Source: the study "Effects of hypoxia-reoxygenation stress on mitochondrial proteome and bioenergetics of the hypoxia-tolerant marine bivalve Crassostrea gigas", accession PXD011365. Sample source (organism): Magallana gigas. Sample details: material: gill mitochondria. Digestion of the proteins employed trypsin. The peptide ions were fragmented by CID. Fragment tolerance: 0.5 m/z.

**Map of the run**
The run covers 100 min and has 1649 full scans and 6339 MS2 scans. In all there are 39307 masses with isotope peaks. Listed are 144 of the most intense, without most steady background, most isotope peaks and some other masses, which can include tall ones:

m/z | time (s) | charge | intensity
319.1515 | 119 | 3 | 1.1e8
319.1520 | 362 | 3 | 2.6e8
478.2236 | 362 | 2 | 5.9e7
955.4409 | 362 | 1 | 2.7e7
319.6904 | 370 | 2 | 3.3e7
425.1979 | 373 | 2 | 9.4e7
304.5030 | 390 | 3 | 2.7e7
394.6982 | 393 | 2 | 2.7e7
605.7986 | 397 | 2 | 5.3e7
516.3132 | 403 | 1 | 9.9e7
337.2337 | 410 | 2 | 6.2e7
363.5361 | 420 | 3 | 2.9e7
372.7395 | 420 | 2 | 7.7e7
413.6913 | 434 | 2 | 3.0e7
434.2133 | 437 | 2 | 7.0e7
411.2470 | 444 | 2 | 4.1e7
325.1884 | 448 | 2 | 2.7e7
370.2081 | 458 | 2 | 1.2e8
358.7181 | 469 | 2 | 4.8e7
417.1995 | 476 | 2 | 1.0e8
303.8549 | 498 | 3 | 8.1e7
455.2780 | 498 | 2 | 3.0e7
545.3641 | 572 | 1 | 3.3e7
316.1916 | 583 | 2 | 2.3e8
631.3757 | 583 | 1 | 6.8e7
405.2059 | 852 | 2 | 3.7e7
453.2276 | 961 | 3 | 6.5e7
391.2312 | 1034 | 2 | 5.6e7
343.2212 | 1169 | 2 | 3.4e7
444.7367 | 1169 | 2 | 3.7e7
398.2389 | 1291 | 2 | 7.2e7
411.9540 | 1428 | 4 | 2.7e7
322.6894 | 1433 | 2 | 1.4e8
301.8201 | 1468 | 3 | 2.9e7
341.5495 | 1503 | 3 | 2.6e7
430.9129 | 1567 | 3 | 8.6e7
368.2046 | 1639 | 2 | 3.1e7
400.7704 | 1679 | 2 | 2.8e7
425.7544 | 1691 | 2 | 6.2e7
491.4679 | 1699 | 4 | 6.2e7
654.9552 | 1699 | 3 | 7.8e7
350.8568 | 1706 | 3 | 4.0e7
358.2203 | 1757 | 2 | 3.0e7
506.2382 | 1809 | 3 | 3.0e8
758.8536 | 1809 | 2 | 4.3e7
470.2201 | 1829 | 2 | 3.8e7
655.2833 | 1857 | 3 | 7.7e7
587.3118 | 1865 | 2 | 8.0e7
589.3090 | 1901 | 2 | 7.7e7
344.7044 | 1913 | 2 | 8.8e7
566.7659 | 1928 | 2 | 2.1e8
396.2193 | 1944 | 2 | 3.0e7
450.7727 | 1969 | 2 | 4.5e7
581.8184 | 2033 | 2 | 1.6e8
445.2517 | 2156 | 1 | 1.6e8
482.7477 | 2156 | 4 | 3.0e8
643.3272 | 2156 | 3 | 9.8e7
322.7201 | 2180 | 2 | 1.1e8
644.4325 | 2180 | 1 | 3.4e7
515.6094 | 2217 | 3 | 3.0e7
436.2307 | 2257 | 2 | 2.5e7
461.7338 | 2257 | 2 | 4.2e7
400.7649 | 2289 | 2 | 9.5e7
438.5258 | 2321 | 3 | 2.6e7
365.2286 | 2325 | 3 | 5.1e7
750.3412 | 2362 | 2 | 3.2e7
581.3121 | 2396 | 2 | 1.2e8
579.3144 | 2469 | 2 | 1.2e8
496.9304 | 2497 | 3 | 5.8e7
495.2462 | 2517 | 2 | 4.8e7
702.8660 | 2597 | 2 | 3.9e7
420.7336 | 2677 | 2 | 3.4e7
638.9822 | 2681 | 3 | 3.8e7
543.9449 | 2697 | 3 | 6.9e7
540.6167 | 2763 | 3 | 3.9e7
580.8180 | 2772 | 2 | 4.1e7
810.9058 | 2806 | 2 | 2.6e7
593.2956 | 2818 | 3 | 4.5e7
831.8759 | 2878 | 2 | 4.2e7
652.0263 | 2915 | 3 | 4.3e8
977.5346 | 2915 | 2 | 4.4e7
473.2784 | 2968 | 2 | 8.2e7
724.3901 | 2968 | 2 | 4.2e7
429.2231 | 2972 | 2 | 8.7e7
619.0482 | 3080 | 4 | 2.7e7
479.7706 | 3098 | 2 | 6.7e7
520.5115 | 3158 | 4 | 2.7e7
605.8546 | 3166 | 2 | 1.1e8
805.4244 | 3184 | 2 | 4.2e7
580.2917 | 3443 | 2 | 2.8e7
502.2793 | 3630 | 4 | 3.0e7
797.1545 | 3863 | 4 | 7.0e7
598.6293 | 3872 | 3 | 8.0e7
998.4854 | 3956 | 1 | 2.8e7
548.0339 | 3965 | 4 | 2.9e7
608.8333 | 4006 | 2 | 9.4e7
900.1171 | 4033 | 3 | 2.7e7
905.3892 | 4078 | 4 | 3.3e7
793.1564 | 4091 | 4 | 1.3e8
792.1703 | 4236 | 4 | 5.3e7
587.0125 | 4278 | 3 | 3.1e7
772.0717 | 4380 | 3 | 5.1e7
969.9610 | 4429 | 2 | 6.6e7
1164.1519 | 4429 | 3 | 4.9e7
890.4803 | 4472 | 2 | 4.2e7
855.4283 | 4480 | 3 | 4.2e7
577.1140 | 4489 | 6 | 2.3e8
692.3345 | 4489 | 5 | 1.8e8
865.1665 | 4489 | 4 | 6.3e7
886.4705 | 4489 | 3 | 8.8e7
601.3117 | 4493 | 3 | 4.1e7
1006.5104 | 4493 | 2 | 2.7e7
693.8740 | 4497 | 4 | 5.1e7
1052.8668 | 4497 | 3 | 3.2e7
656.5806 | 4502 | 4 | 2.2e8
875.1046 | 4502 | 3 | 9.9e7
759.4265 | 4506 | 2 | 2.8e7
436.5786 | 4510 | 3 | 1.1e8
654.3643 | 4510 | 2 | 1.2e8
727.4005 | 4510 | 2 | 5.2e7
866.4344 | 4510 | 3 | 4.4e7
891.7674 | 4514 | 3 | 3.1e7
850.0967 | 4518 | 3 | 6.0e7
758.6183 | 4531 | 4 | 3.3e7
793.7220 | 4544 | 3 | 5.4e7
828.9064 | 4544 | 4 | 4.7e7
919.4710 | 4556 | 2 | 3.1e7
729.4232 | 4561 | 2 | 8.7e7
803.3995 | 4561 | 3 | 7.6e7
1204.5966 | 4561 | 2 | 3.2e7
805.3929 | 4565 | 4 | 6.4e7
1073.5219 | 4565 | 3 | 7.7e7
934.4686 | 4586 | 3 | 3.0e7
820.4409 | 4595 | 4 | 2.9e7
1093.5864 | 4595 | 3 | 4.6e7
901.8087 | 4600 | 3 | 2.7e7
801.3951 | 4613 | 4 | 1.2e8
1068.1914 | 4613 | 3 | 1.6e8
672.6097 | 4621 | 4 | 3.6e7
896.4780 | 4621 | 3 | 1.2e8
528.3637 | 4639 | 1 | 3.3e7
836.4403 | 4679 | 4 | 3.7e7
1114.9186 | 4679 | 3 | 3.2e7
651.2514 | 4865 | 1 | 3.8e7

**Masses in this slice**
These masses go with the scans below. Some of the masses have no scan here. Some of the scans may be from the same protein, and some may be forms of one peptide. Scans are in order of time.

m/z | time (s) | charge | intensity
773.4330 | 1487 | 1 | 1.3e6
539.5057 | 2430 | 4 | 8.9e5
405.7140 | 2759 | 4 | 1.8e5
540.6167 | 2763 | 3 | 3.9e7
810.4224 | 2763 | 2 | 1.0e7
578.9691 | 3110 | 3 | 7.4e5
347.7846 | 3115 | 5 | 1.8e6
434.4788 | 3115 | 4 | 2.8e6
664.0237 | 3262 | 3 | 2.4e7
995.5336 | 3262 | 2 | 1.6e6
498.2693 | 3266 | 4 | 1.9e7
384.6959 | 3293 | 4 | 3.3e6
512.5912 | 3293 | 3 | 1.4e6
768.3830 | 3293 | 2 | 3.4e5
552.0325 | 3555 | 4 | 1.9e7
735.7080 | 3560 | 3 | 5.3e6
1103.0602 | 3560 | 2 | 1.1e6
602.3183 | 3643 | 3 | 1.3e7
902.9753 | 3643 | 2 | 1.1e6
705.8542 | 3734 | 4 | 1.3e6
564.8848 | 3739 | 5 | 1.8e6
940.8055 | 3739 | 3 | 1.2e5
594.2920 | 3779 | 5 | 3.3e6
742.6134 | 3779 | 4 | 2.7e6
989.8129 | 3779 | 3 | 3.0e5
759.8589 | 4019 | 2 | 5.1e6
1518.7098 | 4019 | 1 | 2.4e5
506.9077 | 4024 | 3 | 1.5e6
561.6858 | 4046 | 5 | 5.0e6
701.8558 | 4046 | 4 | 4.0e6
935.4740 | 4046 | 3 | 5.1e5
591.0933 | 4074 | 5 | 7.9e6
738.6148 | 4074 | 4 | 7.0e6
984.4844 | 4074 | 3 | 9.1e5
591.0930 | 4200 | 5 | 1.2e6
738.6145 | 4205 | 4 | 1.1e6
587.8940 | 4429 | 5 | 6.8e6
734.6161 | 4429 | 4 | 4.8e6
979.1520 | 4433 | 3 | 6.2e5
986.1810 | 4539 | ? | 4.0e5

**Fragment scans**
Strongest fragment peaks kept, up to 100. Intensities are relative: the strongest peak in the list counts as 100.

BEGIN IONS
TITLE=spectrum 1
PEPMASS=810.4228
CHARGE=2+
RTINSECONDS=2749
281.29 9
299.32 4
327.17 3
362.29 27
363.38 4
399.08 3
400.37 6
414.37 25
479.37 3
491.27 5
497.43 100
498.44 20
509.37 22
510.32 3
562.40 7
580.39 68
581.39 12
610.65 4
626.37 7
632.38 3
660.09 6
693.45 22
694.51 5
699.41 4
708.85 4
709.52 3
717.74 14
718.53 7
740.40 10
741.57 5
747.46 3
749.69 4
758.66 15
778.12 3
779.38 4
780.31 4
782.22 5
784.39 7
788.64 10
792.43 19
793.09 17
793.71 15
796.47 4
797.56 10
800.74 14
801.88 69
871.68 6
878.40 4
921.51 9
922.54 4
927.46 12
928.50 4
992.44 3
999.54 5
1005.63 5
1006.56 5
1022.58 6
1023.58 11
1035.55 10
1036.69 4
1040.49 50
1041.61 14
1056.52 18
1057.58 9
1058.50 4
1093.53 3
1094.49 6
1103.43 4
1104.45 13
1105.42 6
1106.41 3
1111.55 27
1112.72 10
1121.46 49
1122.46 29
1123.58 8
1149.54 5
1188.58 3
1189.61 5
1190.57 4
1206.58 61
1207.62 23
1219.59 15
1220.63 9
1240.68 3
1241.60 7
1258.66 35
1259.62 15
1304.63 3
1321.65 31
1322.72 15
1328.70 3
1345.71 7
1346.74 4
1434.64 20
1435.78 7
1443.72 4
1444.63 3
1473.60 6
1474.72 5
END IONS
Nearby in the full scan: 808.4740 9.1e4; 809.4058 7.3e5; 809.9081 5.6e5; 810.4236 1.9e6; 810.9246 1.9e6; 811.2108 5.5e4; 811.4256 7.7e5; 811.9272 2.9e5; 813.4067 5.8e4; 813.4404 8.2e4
Fragment annotation: 362.29: y3 | 509.37: y4 | 580.39: y5 | 693.45: y6 | 921.51: y8 | 1035.55: y9 | 1149.54: y10 | 1206.58: y11 | 1321.65: y12 | 1434.64: y13 | 717.74: y13^2+ | 299.32: b3 | 414.37: b4 | 699.41: b7 | 927.46: b9 | 1040.49: b10 | 1111.55: b11 | 1258.66: b12 | 1345.71: b13 | 1473.60: b14 | 491.27: y4-18 | 562.40: y5-18 | 1188.58: y11-18 | 1189.61: y11-17 | 1304.63: y12-17 | 281.29: b3-18 | 796.47: b8-18 | 1022.58: b10-18 | 1023.58: b10-17 | 1093.53: b11-18 | 1094.49: b11-17 | 1240.68: b12-18 | 1241.60: b12-17 | 1328.70: b13-17 | 363.38: y3 isotope | 510.32: y4 isotope | 581.39: y5 isotope | 694.51: y6 isotope | 922.54: y8 isotope | 928.50: b9 isotope | 1036.69: y9 isotope | 1041.61: b10 isotope | 1112.72: b11 isotope | 1190.57: y11-17 isotope | 1207.62: y11 isotope | 1259.62: b12 isotope | 1322.72: y12 isotope | 1346.74: b13 isotope | 1435.78: y13 isotope | 1474.72: b14 isotope
Top hit: GKLDGNNDLIAFSQK (firm, 99%)
Source protein: Isocitrate dehydrogenase [NADP] (A0A8W8N8J8, Magallana gigas)

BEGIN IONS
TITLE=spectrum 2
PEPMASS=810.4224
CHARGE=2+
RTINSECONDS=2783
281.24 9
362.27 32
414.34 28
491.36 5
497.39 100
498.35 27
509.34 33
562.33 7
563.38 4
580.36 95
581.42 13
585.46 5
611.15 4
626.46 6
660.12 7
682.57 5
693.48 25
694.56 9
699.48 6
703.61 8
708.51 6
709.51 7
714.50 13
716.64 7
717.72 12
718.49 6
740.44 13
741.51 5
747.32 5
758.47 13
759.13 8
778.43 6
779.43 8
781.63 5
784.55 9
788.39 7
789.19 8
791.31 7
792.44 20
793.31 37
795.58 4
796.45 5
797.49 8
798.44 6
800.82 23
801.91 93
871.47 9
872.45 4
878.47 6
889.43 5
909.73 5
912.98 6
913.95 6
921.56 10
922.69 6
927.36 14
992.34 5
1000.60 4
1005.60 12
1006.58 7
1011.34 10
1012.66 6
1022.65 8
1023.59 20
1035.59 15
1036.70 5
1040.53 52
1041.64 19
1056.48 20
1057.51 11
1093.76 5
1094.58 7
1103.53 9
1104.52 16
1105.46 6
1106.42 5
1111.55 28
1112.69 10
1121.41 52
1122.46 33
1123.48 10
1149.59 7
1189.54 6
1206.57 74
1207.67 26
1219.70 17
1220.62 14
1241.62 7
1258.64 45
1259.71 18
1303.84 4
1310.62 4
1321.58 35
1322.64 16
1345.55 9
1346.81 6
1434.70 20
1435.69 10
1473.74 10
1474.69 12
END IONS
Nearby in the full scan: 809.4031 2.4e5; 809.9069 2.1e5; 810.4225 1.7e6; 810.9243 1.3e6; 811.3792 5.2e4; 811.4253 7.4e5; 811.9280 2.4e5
The same precursor as scan 1. Shared peaks include that scan's y5, y6, y8, y9, y10, y11, y12 and y13.
Fragment annotation: 362.27: y3 | 509.34: y4 | 580.36: y5 | 693.48: y6 | 921.56: y8 | 1035.59: y9 | 1149.59: y10 | 1206.57: y11 | 1321.58: y12 | 1434.70: y13 | 414.34: b4 | 699.48: b7 | 927.36: b9 | 1040.53: b10 | 1111.55: b11 | 1258.64: b12 | 1345.55: b13 | 1473.74: b14 | 562.33: y5-18 | 788.39: y7-18 | 1189.54: y11-17 | 281.24: b3-18 | 796.45: b8-18 | 1023.59: b10-17 | 1094.58: b11-17 | 1241.62: b12-17 | 581.42: y5 isotope | 694.56: y6 isotope | 922.69: y8 isotope | 1036.70: y9 isotope | 1041.64: b10 isotope | 1112.69: b11 isotope | 1207.67: y11 isotope | 1259.71: b12 isotope | 1322.64: y12 isotope | 1435.69: y13 isotope
Top hit: GKLDGNNDLIAFSQK (firm, 99%)
Source protein: Isocitrate dehydrogenase [NADP] (A0A8W8N8J8, Magallana gigas)

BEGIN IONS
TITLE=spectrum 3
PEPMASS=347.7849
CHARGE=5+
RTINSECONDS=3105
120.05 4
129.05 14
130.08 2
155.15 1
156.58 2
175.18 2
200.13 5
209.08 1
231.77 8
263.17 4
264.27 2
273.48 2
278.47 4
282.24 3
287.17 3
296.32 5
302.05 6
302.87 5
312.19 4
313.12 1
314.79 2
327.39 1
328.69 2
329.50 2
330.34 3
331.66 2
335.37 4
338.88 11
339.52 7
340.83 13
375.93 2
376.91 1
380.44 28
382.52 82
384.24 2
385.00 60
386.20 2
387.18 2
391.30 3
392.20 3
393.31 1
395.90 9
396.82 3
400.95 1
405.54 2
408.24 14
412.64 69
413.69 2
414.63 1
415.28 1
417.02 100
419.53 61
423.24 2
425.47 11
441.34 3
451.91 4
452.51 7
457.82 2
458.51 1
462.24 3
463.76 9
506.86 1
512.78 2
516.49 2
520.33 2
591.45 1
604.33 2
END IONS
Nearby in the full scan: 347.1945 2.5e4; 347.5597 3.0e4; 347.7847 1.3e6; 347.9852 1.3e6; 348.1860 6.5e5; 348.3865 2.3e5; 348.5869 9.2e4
Fragment annotation: 312.19: y2 | 441.34: y3 | 604.33: y4 | 395.90: y5^2+ | 382.52: y8^3+ | 425.47: y9^3+ | 463.76: y10^3+ | 200.13: b2 | 462.24: b4 | 231.77: b4^2+ | 417.02: b7^2+ | 120.05: imm. F
Top hit: AKFDELKIWYEHR (firm, 99%)
Source protein: Isocitrate dehydrogenase [NADP] (A0A8W8N8J8, Magallana gigas)

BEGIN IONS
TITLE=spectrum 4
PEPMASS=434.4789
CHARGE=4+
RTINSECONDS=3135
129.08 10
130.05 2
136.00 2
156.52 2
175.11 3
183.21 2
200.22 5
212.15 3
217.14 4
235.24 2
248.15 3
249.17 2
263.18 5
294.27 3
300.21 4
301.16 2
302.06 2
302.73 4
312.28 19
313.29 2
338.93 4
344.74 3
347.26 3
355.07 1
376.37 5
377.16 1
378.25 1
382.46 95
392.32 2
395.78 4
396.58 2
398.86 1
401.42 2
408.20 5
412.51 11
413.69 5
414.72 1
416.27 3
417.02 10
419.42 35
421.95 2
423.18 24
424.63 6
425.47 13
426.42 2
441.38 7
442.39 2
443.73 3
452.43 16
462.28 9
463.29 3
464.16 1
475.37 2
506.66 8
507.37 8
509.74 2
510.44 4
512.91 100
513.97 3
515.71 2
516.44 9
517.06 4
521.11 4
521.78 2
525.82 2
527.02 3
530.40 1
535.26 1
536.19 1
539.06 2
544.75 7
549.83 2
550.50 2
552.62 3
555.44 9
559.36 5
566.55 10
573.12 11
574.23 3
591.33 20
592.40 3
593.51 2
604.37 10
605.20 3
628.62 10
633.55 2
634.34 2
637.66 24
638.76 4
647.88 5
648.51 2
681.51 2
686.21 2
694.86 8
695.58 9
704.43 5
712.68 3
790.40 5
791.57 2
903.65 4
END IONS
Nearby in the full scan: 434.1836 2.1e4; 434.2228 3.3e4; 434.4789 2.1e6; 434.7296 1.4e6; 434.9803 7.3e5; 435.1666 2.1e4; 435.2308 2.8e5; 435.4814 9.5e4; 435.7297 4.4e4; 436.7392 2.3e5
Same neutral mass as scan 3, at another charge and at about the same time. Recurring here: that scan's b2, b4, b7^2+, y2, y3, y4, y8^3+ and y9^3+.
Fragment annotation: 175.11: y1 | 312.28: y2 | 441.38: y3 | 604.37: y4 | 790.40: y5 | 452.43: y6^2+ | 516.44: y7^2+ | 573.12: y8^2+ | 382.46: y8^3+ | 637.66: y9^2+ | 425.47: y9^3+ | 512.91: y11^3+ | 555.44: y12^3+ | 200.22: b2 | 347.26: b3 | 462.28: b4 | 591.33: b5 | 704.43: b6 | 417.02: b7^2+ | 566.55: b9^2+ | 647.88: b10^2+ | 294.27: y2-18 | 628.62: y9-18^2+ | 419.42: y9-18^3+ | 442.39: y3 isotope | 463.29: b4 isotope | 592.40: b5 isotope | 605.20: y4 isotope | 791.57: y5 isotope
Top hit: AKFDELKIWYEHR (firm, 99%)
Source protein: Isocitrate dehydrogenase [NADP] (A0A8W8N8J8, Magallana gigas)

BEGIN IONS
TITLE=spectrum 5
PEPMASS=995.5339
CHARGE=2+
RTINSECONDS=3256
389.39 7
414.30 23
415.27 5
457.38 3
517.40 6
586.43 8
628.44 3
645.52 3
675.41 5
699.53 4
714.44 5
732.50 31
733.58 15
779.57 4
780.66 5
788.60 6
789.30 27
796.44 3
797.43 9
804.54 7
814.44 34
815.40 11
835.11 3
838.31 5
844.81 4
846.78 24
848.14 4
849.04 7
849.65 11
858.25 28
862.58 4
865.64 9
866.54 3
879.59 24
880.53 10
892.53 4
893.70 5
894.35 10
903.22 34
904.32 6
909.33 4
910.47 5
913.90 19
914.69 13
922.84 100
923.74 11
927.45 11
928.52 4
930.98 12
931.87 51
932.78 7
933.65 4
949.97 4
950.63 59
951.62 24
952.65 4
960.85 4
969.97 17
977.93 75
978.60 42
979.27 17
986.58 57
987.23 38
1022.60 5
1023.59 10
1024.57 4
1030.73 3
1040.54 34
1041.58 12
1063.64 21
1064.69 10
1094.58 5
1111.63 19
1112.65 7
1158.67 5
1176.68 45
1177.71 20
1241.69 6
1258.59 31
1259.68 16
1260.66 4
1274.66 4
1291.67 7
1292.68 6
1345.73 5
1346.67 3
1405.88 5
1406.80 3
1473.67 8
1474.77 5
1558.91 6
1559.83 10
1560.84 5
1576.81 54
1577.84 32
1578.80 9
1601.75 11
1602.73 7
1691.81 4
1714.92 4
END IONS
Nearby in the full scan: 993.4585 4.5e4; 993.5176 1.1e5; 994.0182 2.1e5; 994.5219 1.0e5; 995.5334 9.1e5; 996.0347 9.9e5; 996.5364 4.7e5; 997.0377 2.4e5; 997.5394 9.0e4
Relative to scan 1, this peptide measures about 370.22 Da heavier. Recurring here: scan 1's b4, b7, b9, b10, b11, b12, b13 and b14. Shifted by that mass: scan 1's y3 to 732.50 (y6 here), y4 to 879.59 (y7 here), y5 to 950.63 (y8 here), y6 to 1063.64 (y9 here), y9 to 1405.88 (y12 here).
Fragment annotation: 389.39: y3 | 517.40: y4 | 645.52: y5 | 732.50: y6 | 879.59: y7 | 950.63: y8 | 1063.64: y9 | 1176.68: y10 | 1405.88: y12 | 1576.81: y14 | 789.30: y14^2+ | 846.78: y15^2+ | 903.22: y16^2+ | 414.30: b4 | 699.53: b7 | 814.44: b8 | 927.45: b9 | 1040.54: b10 | 1111.63: b11 | 1258.59: b12 | 1345.73: b13 | 1473.67: b14 | 1601.75: b15 | 1714.92: b16 | 858.25: b16^2+ | 922.84: b17^2+ | 628.44: y5-17 | 714.44: y6-18 | 862.58: y7-17 | 1158.67: y10-18 | 1274.66: y11-17 | 1558.91: y14-18 | 1559.83: y14-17 | 796.44: b8-18 | 797.43: b8-17 | 910.47: b9-17 | 1022.60: b10-18 | 1023.59: b10-17 | 1094.58: b11-17 | 1241.69: b12-17 | 986.58: prec-18^2+ | 415.27: b4 isotope | 733.58: y6 isotope | 815.40: b8 isotope | 880.53: y7 isotope | 928.52: b9 isotope | 951.62: y8 isotope | 1024.57: b10-17 isotope | 1041.58: b10 isotope | 1064.69: y9 isotope | 1112.65: b11 isotope | 1177.71: y10 isotope | 1259.68: b12 isotope | 1346.67: b13 isotope | 1406.80: y12 isotope | 1474.77: b14 isotope | 1560.84: y14-17 isotope | 1577.84: y14 isotope | 1602.73: b15 isotope
Top hit: GKLDGNNDLIAFSQKLEK (firm, 98%)
Source protein: Isocitrate dehydrogenase [NADP] (A0A8W8N8J8, Magallana gigas)

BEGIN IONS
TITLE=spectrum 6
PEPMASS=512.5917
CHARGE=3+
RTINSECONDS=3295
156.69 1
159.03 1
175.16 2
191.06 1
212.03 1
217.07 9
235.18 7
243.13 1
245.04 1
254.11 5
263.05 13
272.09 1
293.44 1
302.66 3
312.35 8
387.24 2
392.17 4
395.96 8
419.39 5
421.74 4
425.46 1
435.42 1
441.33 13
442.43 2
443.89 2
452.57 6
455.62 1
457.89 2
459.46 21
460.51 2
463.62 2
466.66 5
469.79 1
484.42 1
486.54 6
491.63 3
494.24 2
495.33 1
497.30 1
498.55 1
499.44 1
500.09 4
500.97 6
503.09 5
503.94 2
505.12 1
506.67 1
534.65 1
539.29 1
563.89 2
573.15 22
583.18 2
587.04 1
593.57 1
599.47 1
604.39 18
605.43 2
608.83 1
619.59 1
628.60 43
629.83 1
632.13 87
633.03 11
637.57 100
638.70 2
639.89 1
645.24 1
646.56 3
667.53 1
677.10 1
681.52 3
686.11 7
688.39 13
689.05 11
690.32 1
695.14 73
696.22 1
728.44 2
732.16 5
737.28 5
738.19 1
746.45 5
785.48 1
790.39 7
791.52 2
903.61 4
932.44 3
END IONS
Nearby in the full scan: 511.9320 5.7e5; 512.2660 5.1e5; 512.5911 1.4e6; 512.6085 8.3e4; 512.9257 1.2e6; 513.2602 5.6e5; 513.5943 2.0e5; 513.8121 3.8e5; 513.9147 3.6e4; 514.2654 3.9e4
Compared with scan 4, this peptide measures about 199.13 Da lighter. Shared peaks include that scan's y1, y2, y3, y4, y5, y8^2+ and y9^2+. Moved by the same mass: that scan's b4 to 263.05 (b2 here), b5 to 392.17 (b3 here).
Fragment annotation: 175.16: y1 | 312.35: y2 | 441.33: y3 | 604.39: y4 | 790.39: y5 | 395.96: y5^2+ | 903.61: y6 | 573.15: y8^2+ | 637.57: y9^2+ | 695.14: y10^2+ | 263.05: b2 | 392.17: b3 | 746.45: b6 | 932.44: b7 | 681.52: b10^2+ | 628.60: y9-18^2+ | 235.18: a2 | 442.43: y3 isotope | 605.43: y4 isotope | 791.52: y5 isotope
Top hit: FDELKIWYEHR (firm, 99%)
Source protein: Isocitrate dehydrogenase [NADP] (A0A8W8N8J8, Magallana gigas)

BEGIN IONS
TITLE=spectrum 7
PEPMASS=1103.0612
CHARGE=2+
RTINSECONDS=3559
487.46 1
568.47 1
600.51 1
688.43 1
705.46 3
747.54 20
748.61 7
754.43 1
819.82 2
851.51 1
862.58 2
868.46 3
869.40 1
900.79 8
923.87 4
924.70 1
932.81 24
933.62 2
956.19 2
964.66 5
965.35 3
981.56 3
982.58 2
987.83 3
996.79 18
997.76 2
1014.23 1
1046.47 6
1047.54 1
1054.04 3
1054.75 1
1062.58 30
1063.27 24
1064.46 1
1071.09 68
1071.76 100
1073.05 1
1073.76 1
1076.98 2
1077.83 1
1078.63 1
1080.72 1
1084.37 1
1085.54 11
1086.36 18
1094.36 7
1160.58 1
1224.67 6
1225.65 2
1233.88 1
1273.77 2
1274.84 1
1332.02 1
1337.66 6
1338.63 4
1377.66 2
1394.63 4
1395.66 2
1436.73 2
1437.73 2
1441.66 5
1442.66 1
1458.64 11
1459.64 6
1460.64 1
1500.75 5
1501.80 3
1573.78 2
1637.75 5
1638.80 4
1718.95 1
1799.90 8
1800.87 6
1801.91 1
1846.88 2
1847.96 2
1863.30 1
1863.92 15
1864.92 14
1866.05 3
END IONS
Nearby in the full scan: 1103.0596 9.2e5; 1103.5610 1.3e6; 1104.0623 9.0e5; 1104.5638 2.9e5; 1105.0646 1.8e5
Fragment annotation: 747.54: y6 | 862.58: y7 | 1224.67: y10 | 1337.66: y11 | 1500.75: y12 | 1637.75: y13 | 1863.92: y15 | 932.81: y15^2+ | 996.79: y16^2+ | 705.46: b6 | 868.46: b7 | 981.56: b8 | 1458.64: b12 | 1441.66: b12-17 | 748.61: y6 isotope | 869.40: b7 isotope | 982.58: b8 isotope | 1225.65: y10 isotope | 1338.63: y11 isotope | 1442.66: b12-17 isotope | 1459.64: b12 isotope | 1501.80: y12 isotope | 1638.80: y13 isotope | 1864.92: y15 isotope
Top hit: NVKPEHYLNTM[Oxidation]DFLQAIR (firm, 99%)
Source protein: Isocitrate dehydrogenase [NADP] (A0A8W8N8J8, Magallana gigas)

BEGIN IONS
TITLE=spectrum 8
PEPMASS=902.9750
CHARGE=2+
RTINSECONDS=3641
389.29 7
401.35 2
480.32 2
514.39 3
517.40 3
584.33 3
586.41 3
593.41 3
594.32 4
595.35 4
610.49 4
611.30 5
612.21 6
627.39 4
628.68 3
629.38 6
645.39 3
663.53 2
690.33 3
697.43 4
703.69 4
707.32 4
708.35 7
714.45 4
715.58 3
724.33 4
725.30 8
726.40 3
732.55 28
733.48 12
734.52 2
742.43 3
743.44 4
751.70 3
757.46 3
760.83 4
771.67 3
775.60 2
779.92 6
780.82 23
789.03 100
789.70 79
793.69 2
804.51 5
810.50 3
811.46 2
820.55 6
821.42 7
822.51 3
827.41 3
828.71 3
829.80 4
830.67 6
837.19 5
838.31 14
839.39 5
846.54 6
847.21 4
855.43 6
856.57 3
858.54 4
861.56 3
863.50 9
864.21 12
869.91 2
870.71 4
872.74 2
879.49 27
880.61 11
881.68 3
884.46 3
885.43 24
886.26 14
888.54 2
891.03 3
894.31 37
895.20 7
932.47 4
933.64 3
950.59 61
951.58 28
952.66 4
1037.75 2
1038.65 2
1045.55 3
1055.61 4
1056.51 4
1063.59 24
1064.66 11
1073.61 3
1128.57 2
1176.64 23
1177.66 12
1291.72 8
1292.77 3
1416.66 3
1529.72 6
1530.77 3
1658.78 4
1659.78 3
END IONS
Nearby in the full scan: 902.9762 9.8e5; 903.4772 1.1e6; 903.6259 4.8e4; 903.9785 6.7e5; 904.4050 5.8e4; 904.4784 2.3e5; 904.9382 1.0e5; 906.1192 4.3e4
Compared with scan 5, this peptide measures about 185.12 Da lighter. Shared peaks include scan 5's y4, y5, y6, y7, y8, y9, y10 and y14^2+. Moved by the same mass: that scan's b7 to 514.39 (b5 here), b8 to 629.38 (b6 here), b9 to 742.43 (b7 here), b10 to 855.43 (b8 here), b12 to 1073.61 (b10 here).
Fragment annotation: 389.29: y3 | 517.40: y4 | 645.39: y5 | 732.55: y6 | 879.49: y7 | 950.59: y8 | 1063.59: y9 | 1176.64: y10 | 1291.72: y11 | 789.03: y14^2+ | 514.39: b5 | 629.38: b6 | 742.43: b7 | 855.43: b8 | 1073.61: b10 | 1416.66: b13 | 1529.72: b14 | 1658.78: b15 | 627.39: y5-18 | 861.56: y7-18 | 932.47: y8-18 | 611.30: b6-18 | 612.21: b6-17 | 724.33: b7-18 | 725.30: b7-17 | 838.31: b8-17 | 1055.61: b10-18 | 1056.51: b10-17 | 894.31: prec-18^2+ | 726.40: b7-17 isotope | 733.48: y6 isotope | 839.39: b8-17 isotope | 856.57: b8 isotope | 880.61: y7 isotope | 951.58: y8 isotope | 1064.66: y9 isotope | 1177.66: y10 isotope | 1292.77: y11 isotope | 1530.77: b14 isotope | 1659.78: b15 isotope
Top hit: LDGNNDLIAFSQKLEK (firm, 99%)
Source protein: Isocitrate dehydrogenase [NADP] (A0A8W8N8J8, Magallana gigas)

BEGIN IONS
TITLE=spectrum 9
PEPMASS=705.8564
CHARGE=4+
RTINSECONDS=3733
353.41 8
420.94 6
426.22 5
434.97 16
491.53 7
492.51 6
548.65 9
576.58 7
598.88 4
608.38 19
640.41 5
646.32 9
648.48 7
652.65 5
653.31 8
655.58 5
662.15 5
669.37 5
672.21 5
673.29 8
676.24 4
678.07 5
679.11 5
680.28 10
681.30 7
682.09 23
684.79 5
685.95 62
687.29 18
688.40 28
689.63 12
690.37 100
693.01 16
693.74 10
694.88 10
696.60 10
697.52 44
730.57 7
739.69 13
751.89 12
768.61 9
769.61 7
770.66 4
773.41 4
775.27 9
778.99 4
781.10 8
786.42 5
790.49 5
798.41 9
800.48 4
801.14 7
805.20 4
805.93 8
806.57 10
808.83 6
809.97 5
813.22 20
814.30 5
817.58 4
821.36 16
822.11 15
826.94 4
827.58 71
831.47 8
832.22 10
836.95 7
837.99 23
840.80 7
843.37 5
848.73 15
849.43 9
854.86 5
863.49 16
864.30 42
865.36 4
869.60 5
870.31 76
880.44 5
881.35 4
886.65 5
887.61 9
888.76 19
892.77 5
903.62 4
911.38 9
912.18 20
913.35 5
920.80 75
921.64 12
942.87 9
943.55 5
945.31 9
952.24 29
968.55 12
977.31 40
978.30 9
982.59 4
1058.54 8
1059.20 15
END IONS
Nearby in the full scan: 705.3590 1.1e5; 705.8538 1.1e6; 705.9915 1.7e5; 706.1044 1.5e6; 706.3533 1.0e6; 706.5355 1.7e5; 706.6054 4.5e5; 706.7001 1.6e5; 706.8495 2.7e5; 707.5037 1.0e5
Fragment annotation: 790.49: y6 | 903.62: y7 | 682.09: y11^2+ | 739.69: y12^2+ | 813.22: y13^2+ | 863.49: y14^2+ | 920.80: y15^2+ | 977.31: y16^2+ | 1058.54: y17^2+ | 353.41: b6^2+ | 434.97: b7^2+ | 687.29: b6-18 | 688.40: b6-17
Top hit: NVKPEHYLNTM[Oxidation]DFLQAIRETQEK (firm, 99%)
Source protein: Isocitrate dehydrogenase [NADP] (A0A8W8N8J8, Magallana gigas)

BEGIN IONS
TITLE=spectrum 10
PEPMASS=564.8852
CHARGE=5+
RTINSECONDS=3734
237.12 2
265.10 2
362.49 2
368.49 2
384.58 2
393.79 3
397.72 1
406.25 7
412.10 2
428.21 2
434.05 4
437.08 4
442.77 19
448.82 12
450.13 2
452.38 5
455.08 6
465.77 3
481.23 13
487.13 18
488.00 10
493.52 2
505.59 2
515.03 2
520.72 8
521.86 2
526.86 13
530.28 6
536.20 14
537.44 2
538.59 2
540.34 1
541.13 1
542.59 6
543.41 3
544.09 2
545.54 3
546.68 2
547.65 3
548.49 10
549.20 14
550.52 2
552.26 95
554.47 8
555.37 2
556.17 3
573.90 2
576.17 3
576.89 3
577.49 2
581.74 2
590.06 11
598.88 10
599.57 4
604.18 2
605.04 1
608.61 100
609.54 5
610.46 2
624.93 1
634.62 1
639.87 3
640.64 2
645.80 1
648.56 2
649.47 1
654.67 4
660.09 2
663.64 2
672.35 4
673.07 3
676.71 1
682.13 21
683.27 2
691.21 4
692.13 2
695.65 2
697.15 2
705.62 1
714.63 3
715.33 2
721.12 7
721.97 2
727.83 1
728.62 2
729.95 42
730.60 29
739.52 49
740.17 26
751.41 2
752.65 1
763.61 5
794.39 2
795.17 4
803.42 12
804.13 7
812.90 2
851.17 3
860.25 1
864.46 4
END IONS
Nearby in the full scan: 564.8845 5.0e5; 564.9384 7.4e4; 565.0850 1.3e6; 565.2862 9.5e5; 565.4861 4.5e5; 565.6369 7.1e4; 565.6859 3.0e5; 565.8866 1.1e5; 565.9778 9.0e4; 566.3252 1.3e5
Fragment annotation: 552.26: y9^2+ | 608.61: y10^2+ | 682.13: y11^2+ | 739.52: y12^2+ | 548.49: b9^2+ | 598.88: b10^2+ | 448.82: b11^3+ | 803.42: b13^2+ | 536.20: b13^3+ | 487.13: b12^3+ or y4-18 | 729.95: b12^2+ or b18^3+
Top hit: NVKPEHYLNTM[Oxidation]DFLQAIRETQEK (firm, 98%)
Source protein: Isocitrate dehydrogenase [NADP] (A0A8W8N8J8, Magallana gigas)

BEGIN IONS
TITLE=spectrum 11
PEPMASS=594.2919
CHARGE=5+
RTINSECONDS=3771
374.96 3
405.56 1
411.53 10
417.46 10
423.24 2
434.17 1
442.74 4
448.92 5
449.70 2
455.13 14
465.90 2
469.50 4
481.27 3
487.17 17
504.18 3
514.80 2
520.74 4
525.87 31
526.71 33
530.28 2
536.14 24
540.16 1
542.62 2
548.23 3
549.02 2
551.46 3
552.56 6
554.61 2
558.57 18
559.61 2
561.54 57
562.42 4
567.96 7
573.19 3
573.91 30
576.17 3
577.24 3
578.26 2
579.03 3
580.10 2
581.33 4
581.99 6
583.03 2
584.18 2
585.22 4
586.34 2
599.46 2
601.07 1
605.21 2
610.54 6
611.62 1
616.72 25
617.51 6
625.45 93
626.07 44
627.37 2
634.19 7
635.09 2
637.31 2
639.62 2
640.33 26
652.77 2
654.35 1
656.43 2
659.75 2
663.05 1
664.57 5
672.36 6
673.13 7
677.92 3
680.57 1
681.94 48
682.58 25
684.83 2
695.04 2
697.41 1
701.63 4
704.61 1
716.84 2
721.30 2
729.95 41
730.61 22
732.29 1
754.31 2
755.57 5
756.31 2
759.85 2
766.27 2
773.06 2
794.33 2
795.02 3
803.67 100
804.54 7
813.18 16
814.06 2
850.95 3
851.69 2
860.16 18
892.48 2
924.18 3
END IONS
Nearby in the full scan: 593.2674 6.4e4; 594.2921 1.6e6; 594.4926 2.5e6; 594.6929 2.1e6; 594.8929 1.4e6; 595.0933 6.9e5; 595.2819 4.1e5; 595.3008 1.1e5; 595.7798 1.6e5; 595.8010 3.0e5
Relative to scan 10, this peptide measures about 147.03 Da heavier. Recurring here: scan 10's b13^2+ and b13^3+. Moved by the same mass, divided by the ion's charge: scan 10's y10^2+ to 681.94 (y11^2+ here), y12^2+ to 813.18 (y13^2+ here).
Fragment annotation: 525.87: y8^2+ | 561.54: y9^2+ | 681.94: y11^2+ | 813.18: y13^2+ | 487.17: b12^3+ | 803.67: b13^2+ | 536.14: b13^3+ | 860.16: b14^2+ | 573.91: b14^3+ | 640.33: b16^3+ | 625.45: y10^2+ or y15^3+ | 729.95: b12^2+ or b18^3+
Top hit: NVKPEHYLNTM[Oxidation]DFLQAIRETQEKM[Oxidation] (firm, 98%)
Source protein: Isocitrate dehydrogenase [NADP] (A0A8W8N8J8, Magallana gigas)

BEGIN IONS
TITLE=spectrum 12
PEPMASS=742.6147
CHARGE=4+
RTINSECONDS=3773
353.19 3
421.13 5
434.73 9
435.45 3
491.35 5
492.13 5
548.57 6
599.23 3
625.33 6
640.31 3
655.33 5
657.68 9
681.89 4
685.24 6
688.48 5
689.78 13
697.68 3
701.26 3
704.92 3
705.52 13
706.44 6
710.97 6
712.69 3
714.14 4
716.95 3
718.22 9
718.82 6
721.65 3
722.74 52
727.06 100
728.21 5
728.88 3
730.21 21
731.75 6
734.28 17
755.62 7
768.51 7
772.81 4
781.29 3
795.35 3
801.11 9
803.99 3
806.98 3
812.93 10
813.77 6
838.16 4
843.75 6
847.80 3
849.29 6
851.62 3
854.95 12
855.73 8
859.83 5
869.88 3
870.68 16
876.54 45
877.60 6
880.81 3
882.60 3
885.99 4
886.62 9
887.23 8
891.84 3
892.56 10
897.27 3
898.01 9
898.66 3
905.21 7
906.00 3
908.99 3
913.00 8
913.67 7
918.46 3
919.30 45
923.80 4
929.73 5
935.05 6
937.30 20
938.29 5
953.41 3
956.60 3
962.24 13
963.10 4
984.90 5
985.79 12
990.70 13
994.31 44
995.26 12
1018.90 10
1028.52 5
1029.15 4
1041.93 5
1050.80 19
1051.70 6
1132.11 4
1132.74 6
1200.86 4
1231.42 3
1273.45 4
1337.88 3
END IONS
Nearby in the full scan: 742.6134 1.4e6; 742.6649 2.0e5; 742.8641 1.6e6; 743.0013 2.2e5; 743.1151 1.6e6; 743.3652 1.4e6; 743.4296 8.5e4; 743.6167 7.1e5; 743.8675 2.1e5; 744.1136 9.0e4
Compared with scan 9, this peptide measures about 147.03 Da heavier. Recurring here: scan 9's b7^2+. Moved by the same mass, divided by the ion's charge: that scan's y12^2+ to 812.93 (y13^2+ here), y13^2+ to 886.62 (y14^2+ here), y14^2+ to 937.30 (y15^2+ here), y15^2+ to 994.31 (y16^2+ here).
Fragment annotation: 812.93: y13^2+ | 886.62: y14^2+ | 937.30: y15^2+ | 994.31: y16^2+ | 876.54: y21^3+ | 705.52: b6 | 434.73: b7^2+ | 892.56: b22^3+ | 1050.80: y17^2+ or y8 | 706.44: b6 isotope
Top hit: NVKPEHYLNTM[Oxidation]DFLQAIRETQEKM[Oxidation] (firm, 99%)
Source protein: Isocitrate dehydrogenase [NADP] (A0A8W8N8J8, Magallana gigas)

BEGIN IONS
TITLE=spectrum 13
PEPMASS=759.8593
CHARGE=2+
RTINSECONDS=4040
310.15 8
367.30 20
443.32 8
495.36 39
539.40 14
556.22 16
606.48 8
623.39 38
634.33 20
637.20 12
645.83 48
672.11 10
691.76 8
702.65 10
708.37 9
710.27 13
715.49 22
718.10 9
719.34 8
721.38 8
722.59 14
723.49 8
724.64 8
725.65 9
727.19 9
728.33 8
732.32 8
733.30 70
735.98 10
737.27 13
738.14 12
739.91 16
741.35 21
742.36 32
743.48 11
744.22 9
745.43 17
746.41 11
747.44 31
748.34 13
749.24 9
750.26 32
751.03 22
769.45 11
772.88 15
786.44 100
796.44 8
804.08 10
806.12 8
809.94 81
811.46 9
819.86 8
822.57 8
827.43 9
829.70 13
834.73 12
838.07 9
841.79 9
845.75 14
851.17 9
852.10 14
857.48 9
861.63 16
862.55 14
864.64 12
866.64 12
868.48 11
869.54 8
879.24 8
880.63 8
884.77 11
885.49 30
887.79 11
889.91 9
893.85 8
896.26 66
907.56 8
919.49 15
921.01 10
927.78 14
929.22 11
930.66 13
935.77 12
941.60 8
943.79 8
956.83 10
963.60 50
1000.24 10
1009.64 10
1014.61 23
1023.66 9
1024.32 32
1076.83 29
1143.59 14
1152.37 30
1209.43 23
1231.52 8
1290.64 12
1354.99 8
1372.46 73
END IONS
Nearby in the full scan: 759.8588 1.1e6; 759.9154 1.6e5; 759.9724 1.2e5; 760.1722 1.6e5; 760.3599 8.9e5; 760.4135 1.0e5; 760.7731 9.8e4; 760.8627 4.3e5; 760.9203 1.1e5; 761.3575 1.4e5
Fragment annotation: 310.15: y2 | 367.30: y3 | 495.36: y4 | 623.39: y5 | 786.44: y6 | 885.49: y7 | 443.32: y7^2+ | 1014.61: y8 | 1143.59: y9 | 1290.64: y10 | 645.83: y10^2+ | 634.33: b5 | 733.30: b6 | 896.26: b7 | 1024.32: b8 | 1152.37: b9 | 1209.43: b10 | 1372.46: b11 | 868.48: y7-17 or a7
Top hit: DIFEEVYQQGYK (firm, 99%)
Source protein: Isocitrate dehydrogenase [NADP] (A0A8W8N8J8, Magallana gigas)

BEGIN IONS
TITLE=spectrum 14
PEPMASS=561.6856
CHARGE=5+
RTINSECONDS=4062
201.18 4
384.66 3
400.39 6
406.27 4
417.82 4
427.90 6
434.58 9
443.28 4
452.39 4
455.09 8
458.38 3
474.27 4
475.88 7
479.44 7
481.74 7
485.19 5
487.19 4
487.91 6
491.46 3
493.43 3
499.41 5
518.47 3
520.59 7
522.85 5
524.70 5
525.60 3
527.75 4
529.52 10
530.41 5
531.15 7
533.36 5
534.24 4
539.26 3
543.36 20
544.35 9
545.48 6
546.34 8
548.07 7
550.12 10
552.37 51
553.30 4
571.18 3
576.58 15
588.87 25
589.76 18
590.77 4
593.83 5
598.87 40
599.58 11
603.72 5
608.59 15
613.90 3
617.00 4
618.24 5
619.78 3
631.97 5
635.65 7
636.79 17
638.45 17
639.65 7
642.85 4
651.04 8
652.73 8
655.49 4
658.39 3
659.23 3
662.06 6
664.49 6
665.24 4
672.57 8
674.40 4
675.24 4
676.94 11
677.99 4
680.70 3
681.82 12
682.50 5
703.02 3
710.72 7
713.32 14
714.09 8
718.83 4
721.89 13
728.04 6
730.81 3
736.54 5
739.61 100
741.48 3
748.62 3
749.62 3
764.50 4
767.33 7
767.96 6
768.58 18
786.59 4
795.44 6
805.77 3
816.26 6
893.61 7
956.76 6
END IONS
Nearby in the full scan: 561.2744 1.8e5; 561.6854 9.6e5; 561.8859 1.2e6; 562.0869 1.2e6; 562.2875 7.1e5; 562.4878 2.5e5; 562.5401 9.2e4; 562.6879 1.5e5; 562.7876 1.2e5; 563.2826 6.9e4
Against scan 10, this peptide measures about 16.00 Da lighter. Shared peaks include that scan's b10^2+, y11^2+ and y12^2+.
Fragment annotation: 681.82: y11^2+ | 455.09: y11^3+ | 739.61: y12^2+ | 434.58: b7^2+ | 598.87: b10^2+ | 721.89: b12^2+ | 672.57: b17^3+ | 713.32: b12-17^2+ or b12-18^2+
Top hit: NVKPEHYLNTMDFLQAIRETQEK (firm, 98%)
Source protein: Isocitrate dehydrogenase [NADP] (A0A8W8N8J8, Magallana gigas)

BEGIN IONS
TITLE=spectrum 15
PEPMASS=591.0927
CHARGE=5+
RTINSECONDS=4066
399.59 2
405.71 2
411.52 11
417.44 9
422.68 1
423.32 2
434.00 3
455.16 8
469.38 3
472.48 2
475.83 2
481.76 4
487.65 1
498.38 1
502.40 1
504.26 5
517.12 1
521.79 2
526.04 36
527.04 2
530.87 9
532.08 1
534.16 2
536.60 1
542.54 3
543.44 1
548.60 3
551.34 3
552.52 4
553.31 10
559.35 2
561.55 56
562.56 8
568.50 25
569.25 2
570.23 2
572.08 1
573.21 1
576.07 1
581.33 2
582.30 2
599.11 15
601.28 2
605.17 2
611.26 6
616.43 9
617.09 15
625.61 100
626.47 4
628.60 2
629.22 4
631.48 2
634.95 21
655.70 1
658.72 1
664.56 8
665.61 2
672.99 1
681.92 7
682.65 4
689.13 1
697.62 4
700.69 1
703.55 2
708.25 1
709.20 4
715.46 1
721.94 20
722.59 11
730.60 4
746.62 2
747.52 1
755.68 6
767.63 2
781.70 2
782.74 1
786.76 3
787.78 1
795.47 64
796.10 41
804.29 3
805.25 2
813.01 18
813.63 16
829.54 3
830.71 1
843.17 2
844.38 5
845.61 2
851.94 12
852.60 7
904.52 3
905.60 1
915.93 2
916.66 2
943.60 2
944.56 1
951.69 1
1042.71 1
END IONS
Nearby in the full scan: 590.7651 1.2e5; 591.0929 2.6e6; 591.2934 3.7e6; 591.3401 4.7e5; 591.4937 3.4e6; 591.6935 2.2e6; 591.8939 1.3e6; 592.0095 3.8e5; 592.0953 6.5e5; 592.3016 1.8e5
Relative to scan 11, the neutral mass is about 16.00 Da lighter. Recurring here: scan 11's y8^2+, y9^2+ and y13^2+. Moved by the same mass, divided by the ion's charge: that scan's b13^3+ to 530.87, b14^2+ to 851.94, b16^3+ to 634.95.
Fragment annotation: 526.04: y8^2+ | 561.55: y9^2+ | 625.61: y10^2+ | 813.01: y13^2+ | 599.11: b10^2+ | 664.56: b11^2+ | 721.94: b12^2+ | 530.87: b13^3+ | 851.94: b14^2+ | 915.93: b15^2+ | 634.95: b16^3+ | 568.50: b5 or b14^3+ | 795.47: b13^2+ or y19^3+
Top hit: NVKPEHYLNTMDFLQAIRETQEKM[Oxidation] (firm, 99%)
Source protein: Isocitrate dehydrogenase [NADP] (A0A8W8N8J8, Magallana gigas)

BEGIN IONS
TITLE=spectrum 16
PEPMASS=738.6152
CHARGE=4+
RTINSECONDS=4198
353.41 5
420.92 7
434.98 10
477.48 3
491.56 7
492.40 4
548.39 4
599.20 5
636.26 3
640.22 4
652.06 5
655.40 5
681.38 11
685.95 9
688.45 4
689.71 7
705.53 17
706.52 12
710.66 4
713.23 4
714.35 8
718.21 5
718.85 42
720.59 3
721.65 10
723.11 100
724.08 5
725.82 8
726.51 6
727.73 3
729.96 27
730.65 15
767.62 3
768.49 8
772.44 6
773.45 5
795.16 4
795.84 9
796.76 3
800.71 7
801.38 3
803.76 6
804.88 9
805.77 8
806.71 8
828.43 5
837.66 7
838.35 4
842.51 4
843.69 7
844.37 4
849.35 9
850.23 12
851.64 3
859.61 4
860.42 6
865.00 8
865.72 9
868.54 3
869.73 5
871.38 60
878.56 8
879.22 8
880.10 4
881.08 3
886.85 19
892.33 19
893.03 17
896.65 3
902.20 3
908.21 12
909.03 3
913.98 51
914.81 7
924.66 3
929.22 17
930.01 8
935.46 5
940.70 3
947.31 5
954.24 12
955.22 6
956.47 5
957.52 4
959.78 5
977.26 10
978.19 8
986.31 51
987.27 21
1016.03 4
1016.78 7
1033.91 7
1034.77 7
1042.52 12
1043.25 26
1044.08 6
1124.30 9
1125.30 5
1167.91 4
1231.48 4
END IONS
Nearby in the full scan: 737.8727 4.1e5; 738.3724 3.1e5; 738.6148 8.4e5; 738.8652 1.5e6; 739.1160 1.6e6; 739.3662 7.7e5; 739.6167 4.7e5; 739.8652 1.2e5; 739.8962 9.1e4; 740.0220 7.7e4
Against scan 12, the neutral mass is about 16.00 Da lighter. Shared peaks include scan 12's b6, b7^2+ and b22^3+. Shifted by that mass, divided by the ion's charge: scan 12's y13^2+ to 804.88, y14^2+ to 878.56, y15^2+ to 929.22, y16^2+ to 986.31.
Fragment annotation: 636.26: y5 | 804.88: y13^2+ | 878.56: y14^2+ | 929.22: y15^2+ | 986.31: y16^2+ | 1042.52: y17^2+ | 1124.30: y18^2+ | 705.53: b6 | 868.54: b7 | 434.98: b7^2+ | 849.35: b21^3+ | 892.33: b22^3+ | 729.96: b12^2+ or b18^3+
Top hit: NVKPEHYLNTM[Oxidation]DFLQAIRETQEKM (firm, 98%)
Source protein: Isocitrate dehydrogenase [NADP] (A0A8W8N8J8, Magallana gigas)

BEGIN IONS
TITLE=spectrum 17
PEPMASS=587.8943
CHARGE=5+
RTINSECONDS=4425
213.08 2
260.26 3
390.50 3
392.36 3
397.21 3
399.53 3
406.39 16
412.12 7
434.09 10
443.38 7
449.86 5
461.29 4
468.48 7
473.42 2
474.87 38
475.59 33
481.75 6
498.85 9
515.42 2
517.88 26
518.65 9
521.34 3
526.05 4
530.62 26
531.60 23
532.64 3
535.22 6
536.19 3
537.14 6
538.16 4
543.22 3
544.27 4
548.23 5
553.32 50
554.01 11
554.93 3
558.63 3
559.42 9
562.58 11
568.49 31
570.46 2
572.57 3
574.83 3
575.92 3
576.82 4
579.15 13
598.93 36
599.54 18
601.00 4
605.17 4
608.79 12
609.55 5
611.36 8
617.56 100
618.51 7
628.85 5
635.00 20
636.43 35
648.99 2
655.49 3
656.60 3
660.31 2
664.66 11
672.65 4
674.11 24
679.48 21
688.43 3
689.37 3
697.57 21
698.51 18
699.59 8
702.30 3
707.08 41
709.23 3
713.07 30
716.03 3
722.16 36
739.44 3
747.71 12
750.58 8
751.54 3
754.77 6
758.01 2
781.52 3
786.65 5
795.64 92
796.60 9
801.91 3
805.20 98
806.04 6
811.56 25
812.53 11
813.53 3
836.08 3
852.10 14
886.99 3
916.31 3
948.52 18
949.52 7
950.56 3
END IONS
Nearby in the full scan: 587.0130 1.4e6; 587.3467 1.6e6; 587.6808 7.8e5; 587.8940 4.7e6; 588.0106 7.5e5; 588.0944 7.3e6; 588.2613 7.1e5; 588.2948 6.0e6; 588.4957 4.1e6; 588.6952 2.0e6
Compared with scan 15, the neutral mass is about 15.99 Da lighter. Recurring here: scan 15's b10^2+, b11^2+, b12^2+, b14^2+ and b16^3+. Shifted by that mass, divided by the ion's charge: that scan's y8^2+ to 517.88, y9^2+ to 553.32, y10^2+ to 617.56, y13^2+ to 805.20.
Fragment annotation: 535.22: y4 | 636.43: y5 | 517.88: y8^2+ | 553.32: y9^2+ | 617.56: y10^2+ | 674.11: y11^2+ | 747.71: y12^2+ | 498.85: y12^3+ | 805.20: y13^2+ | 598.93: b10^2+ | 664.66: b11^2+ | 722.16: b12^2+ | 795.64: b13^2+ | 852.10: b14^2+ | 611.36: b15^3+ | 635.00: b16^3+ | 713.07: b12-18^2+ | 568.49: b5 or b14^3+
Top hit: NVKPEHYLNTMDFLQAIRETQEKM (firm, 99%)
Source protein: Isocitrate dehydrogenase [NADP] (A0A8W8N8J8, Magallana gigas)

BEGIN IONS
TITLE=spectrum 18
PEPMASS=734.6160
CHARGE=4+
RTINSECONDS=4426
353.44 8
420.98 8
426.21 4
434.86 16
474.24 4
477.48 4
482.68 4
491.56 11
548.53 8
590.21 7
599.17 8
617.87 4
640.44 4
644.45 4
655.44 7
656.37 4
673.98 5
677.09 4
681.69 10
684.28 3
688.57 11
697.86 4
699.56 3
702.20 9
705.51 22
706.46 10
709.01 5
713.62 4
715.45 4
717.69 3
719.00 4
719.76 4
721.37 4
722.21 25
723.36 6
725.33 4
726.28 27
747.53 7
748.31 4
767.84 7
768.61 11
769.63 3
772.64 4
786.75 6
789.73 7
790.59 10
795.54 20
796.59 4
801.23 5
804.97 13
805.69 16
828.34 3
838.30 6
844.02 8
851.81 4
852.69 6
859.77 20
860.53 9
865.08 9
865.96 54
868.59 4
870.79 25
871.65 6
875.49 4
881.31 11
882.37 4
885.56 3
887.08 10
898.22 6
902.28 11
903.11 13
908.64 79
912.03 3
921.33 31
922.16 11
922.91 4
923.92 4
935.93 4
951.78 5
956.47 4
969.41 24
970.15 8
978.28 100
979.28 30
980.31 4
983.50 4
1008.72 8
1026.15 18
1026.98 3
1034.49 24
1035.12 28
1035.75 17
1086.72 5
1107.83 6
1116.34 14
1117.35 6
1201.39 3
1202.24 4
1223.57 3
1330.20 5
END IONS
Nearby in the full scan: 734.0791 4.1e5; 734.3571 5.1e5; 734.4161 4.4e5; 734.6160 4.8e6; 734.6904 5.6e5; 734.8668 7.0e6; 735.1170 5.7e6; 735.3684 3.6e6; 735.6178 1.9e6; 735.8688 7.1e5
The same neutral mass as scan 17, at another charge and at about the same time. The peaks in common include scan 17's b12^2+, b13^2+ and y13^2+.
Fragment annotation: 921.33: y7 | 804.97: y13^2+ | 870.79: y14^2+ | 978.28: y16^2+ | 1116.34: y18^2+ | 705.51: b6 | 353.44: b6^2+ | 434.86: b7^2+ | 491.56: b8^2+ | 548.53: b9^2+ | 722.21: b12^2+ | 795.54: b13^2+ | 887.08: b22^3+ | 1034.49: y8 or y17^2+ | 706.46: b6 isotope | 922.16: y7 isotope
Top hit: NVKPEHYLNTMDFLQAIRETQEKM (firm, 99%)
Source protein: Isocitrate dehydrogenase [NADP] (A0A8W8N8J8, Magallana gigas)

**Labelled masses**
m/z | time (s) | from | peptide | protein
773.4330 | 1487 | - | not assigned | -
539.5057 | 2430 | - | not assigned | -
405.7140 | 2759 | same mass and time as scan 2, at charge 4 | GKLDGNNDLIAFSQK | Isocitrate dehydrogenase [NADP] (A0A8W8N8J8)
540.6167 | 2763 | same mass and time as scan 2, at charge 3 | GKLDGNNDLIAFSQK | Isocitrate dehydrogenase [NADP] (A0A8W8N8J8)
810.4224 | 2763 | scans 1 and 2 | GKLDGNNDLIAFSQK | Isocitrate dehydrogenase [NADP] (A0A8W8N8J8)
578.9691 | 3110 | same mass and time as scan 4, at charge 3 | AKFDELKIWYEHR | Isocitrate dehydrogenase [NADP] (A0A8W8N8J8)
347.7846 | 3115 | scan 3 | AKFDELKIWYEHR | Isocitrate dehydrogenase [NADP] (A0A8W8N8J8)
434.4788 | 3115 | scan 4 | AKFDELKIWYEHR | Isocitrate dehydrogenase [NADP] (A0A8W8N8J8)
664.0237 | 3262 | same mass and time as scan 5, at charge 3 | GKLDGNNDLIAFSQKLEK | Isocitrate dehydrogenase [NADP] (A0A8W8N8J8)
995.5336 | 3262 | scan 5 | GKLDGNNDLIAFSQKLEK | Isocitrate dehydrogenase [NADP] (A0A8W8N8J8)
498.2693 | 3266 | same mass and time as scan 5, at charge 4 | GKLDGNNDLIAFSQKLEK | Isocitrate dehydrogenase [NADP] (A0A8W8N8J8)
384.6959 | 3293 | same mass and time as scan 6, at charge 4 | FDELKIWYEHR | Isocitrate dehydrogenase [NADP] (A0A8W8N8J8)
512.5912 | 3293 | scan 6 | FDELKIWYEHR | Isocitrate dehydrogenase [NADP] (A0A8W8N8J8)
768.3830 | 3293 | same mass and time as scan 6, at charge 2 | FDELKIWYEHR | Isocitrate dehydrogenase [NADP] (A0A8W8N8J8)
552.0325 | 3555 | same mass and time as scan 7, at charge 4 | NVKPEHYLNTM[Oxidation]DFLQAIR | Isocitrate dehydrogenase [NADP] (A0A8W8N8J8)
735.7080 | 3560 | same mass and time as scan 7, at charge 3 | NVKPEHYLNTM[Oxidation]DFLQAIR | Isocitrate dehydrogenase [NADP] (A0A8W8N8J8)
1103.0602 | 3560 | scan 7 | NVKPEHYLNTM[Oxidation]DFLQAIR | Isocitrate dehydrogenase [NADP] (A0A8W8N8J8)
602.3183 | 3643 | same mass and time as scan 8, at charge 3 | LDGNNDLIAFSQKLEK | Isocitrate dehydrogenase [NADP] (A0A8W8N8J8)
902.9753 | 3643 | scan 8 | LDGNNDLIAFSQKLEK | Isocitrate dehydrogenase [NADP] (A0A8W8N8J8)
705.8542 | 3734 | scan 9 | NVKPEHYLNTM[Oxidation]DFLQAIRETQEK | Isocitrate dehydrogenase [NADP] (A0A8W8N8J8)
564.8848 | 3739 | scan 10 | NVKPEHYLNTM[Oxidation]DFLQAIRETQEK | Isocitrate dehydrogenase [NADP] (A0A8W8N8J8)
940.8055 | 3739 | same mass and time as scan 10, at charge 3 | NVKPEHYLNTM[Oxidation]DFLQAIRETQEK | Isocitrate dehydrogenase [NADP] (A0A8W8N8J8)
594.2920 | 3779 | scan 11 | NVKPEHYLNTM[Oxidation]DFLQAIRETQEKM[Oxidation] | Isocitrate dehydrogenase [NADP] (A0A8W8N8J8)
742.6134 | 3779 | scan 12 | NVKPEHYLNTM[Oxidation]DFLQAIRETQEKM[Oxidation] | Isocitrate dehydrogenase [NADP] (A0A8W8N8J8)
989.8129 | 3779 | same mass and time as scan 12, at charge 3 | NVKPEHYLNTM[Oxidation]DFLQAIRETQEKM[Oxidation] | Isocitrate dehydrogenase [NADP] (A0A8W8N8J8)
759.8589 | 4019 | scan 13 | DIFEEVYQQGYK | Isocitrate dehydrogenase [NADP] (A0A8W8N8J8)
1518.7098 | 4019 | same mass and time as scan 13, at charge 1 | DIFEEVYQQGYK | Isocitrate dehydrogenase [NADP] (A0A8W8N8J8)
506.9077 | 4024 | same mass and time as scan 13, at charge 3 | DIFEEVYQQGYK | Isocitrate dehydrogenase [NADP] (A0A8W8N8J8)
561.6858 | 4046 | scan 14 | NVKPEHYLNTMDFLQAIRETQEK | Isocitrate dehydrogenase [NADP] (A0A8W8N8J8)
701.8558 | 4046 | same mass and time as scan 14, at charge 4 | NVKPEHYLNTMDFLQAIRETQEK | Isocitrate dehydrogenase [NADP] (A0A8W8N8J8)
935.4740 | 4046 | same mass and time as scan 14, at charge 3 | NVKPEHYLNTMDFLQAIRETQEK | Isocitrate dehydrogenase [NADP] (A0A8W8N8J8)
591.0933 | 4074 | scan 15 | NVKPEHYLNTMDFLQAIRETQEKM[Oxidation] | Isocitrate dehydrogenase [NADP] (A0A8W8N8J8)
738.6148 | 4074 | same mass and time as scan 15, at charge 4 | NVKPEHYLNTMDFLQAIRETQEKM[Oxidation] | Isocitrate dehydrogenase [NADP] (A0A8W8N8J8)
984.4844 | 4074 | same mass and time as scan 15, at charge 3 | NVKPEHYLNTMDFLQAIRETQEKM[Oxidation] | Isocitrate dehydrogenase [NADP] (A0A8W8N8J8)
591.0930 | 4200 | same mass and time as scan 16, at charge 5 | NVKPEHYLNTM[Oxidation]DFLQAIRETQEKM | Isocitrate dehydrogenase [NADP] (A0A8W8N8J8)
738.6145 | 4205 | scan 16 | NVKPEHYLNTM[Oxidation]DFLQAIRETQEKM | Isocitrate dehydrogenase [NADP] (A0A8W8N8J8)
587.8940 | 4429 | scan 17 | NVKPEHYLNTMDFLQAIRETQEKM | Isocitrate dehydrogenase [NADP] (A0A8W8N8J8)
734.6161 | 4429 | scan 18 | NVKPEHYLNTMDFLQAIRETQEKM | Isocitrate dehydrogenase [NADP] (A0A8W8N8J8)
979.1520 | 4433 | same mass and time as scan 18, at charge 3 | NVKPEHYLNTMDFLQAIRETQEKM | Isocitrate dehydrogenase [NADP] (A0A8W8N8J8)
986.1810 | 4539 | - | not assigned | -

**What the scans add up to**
- Scans 1, 2, 3, 4, 5, 6, 7, 8, 9, 10, 11, 12, 13, 14, 15, 16, 17 and 18: 9 peptides of Isocitrate dehydrogenase [NADP] (A0A8W8N8J8, Magallana gigas). These scans cover residues 261-285, 380-397 and 421-444 of its 444 residues.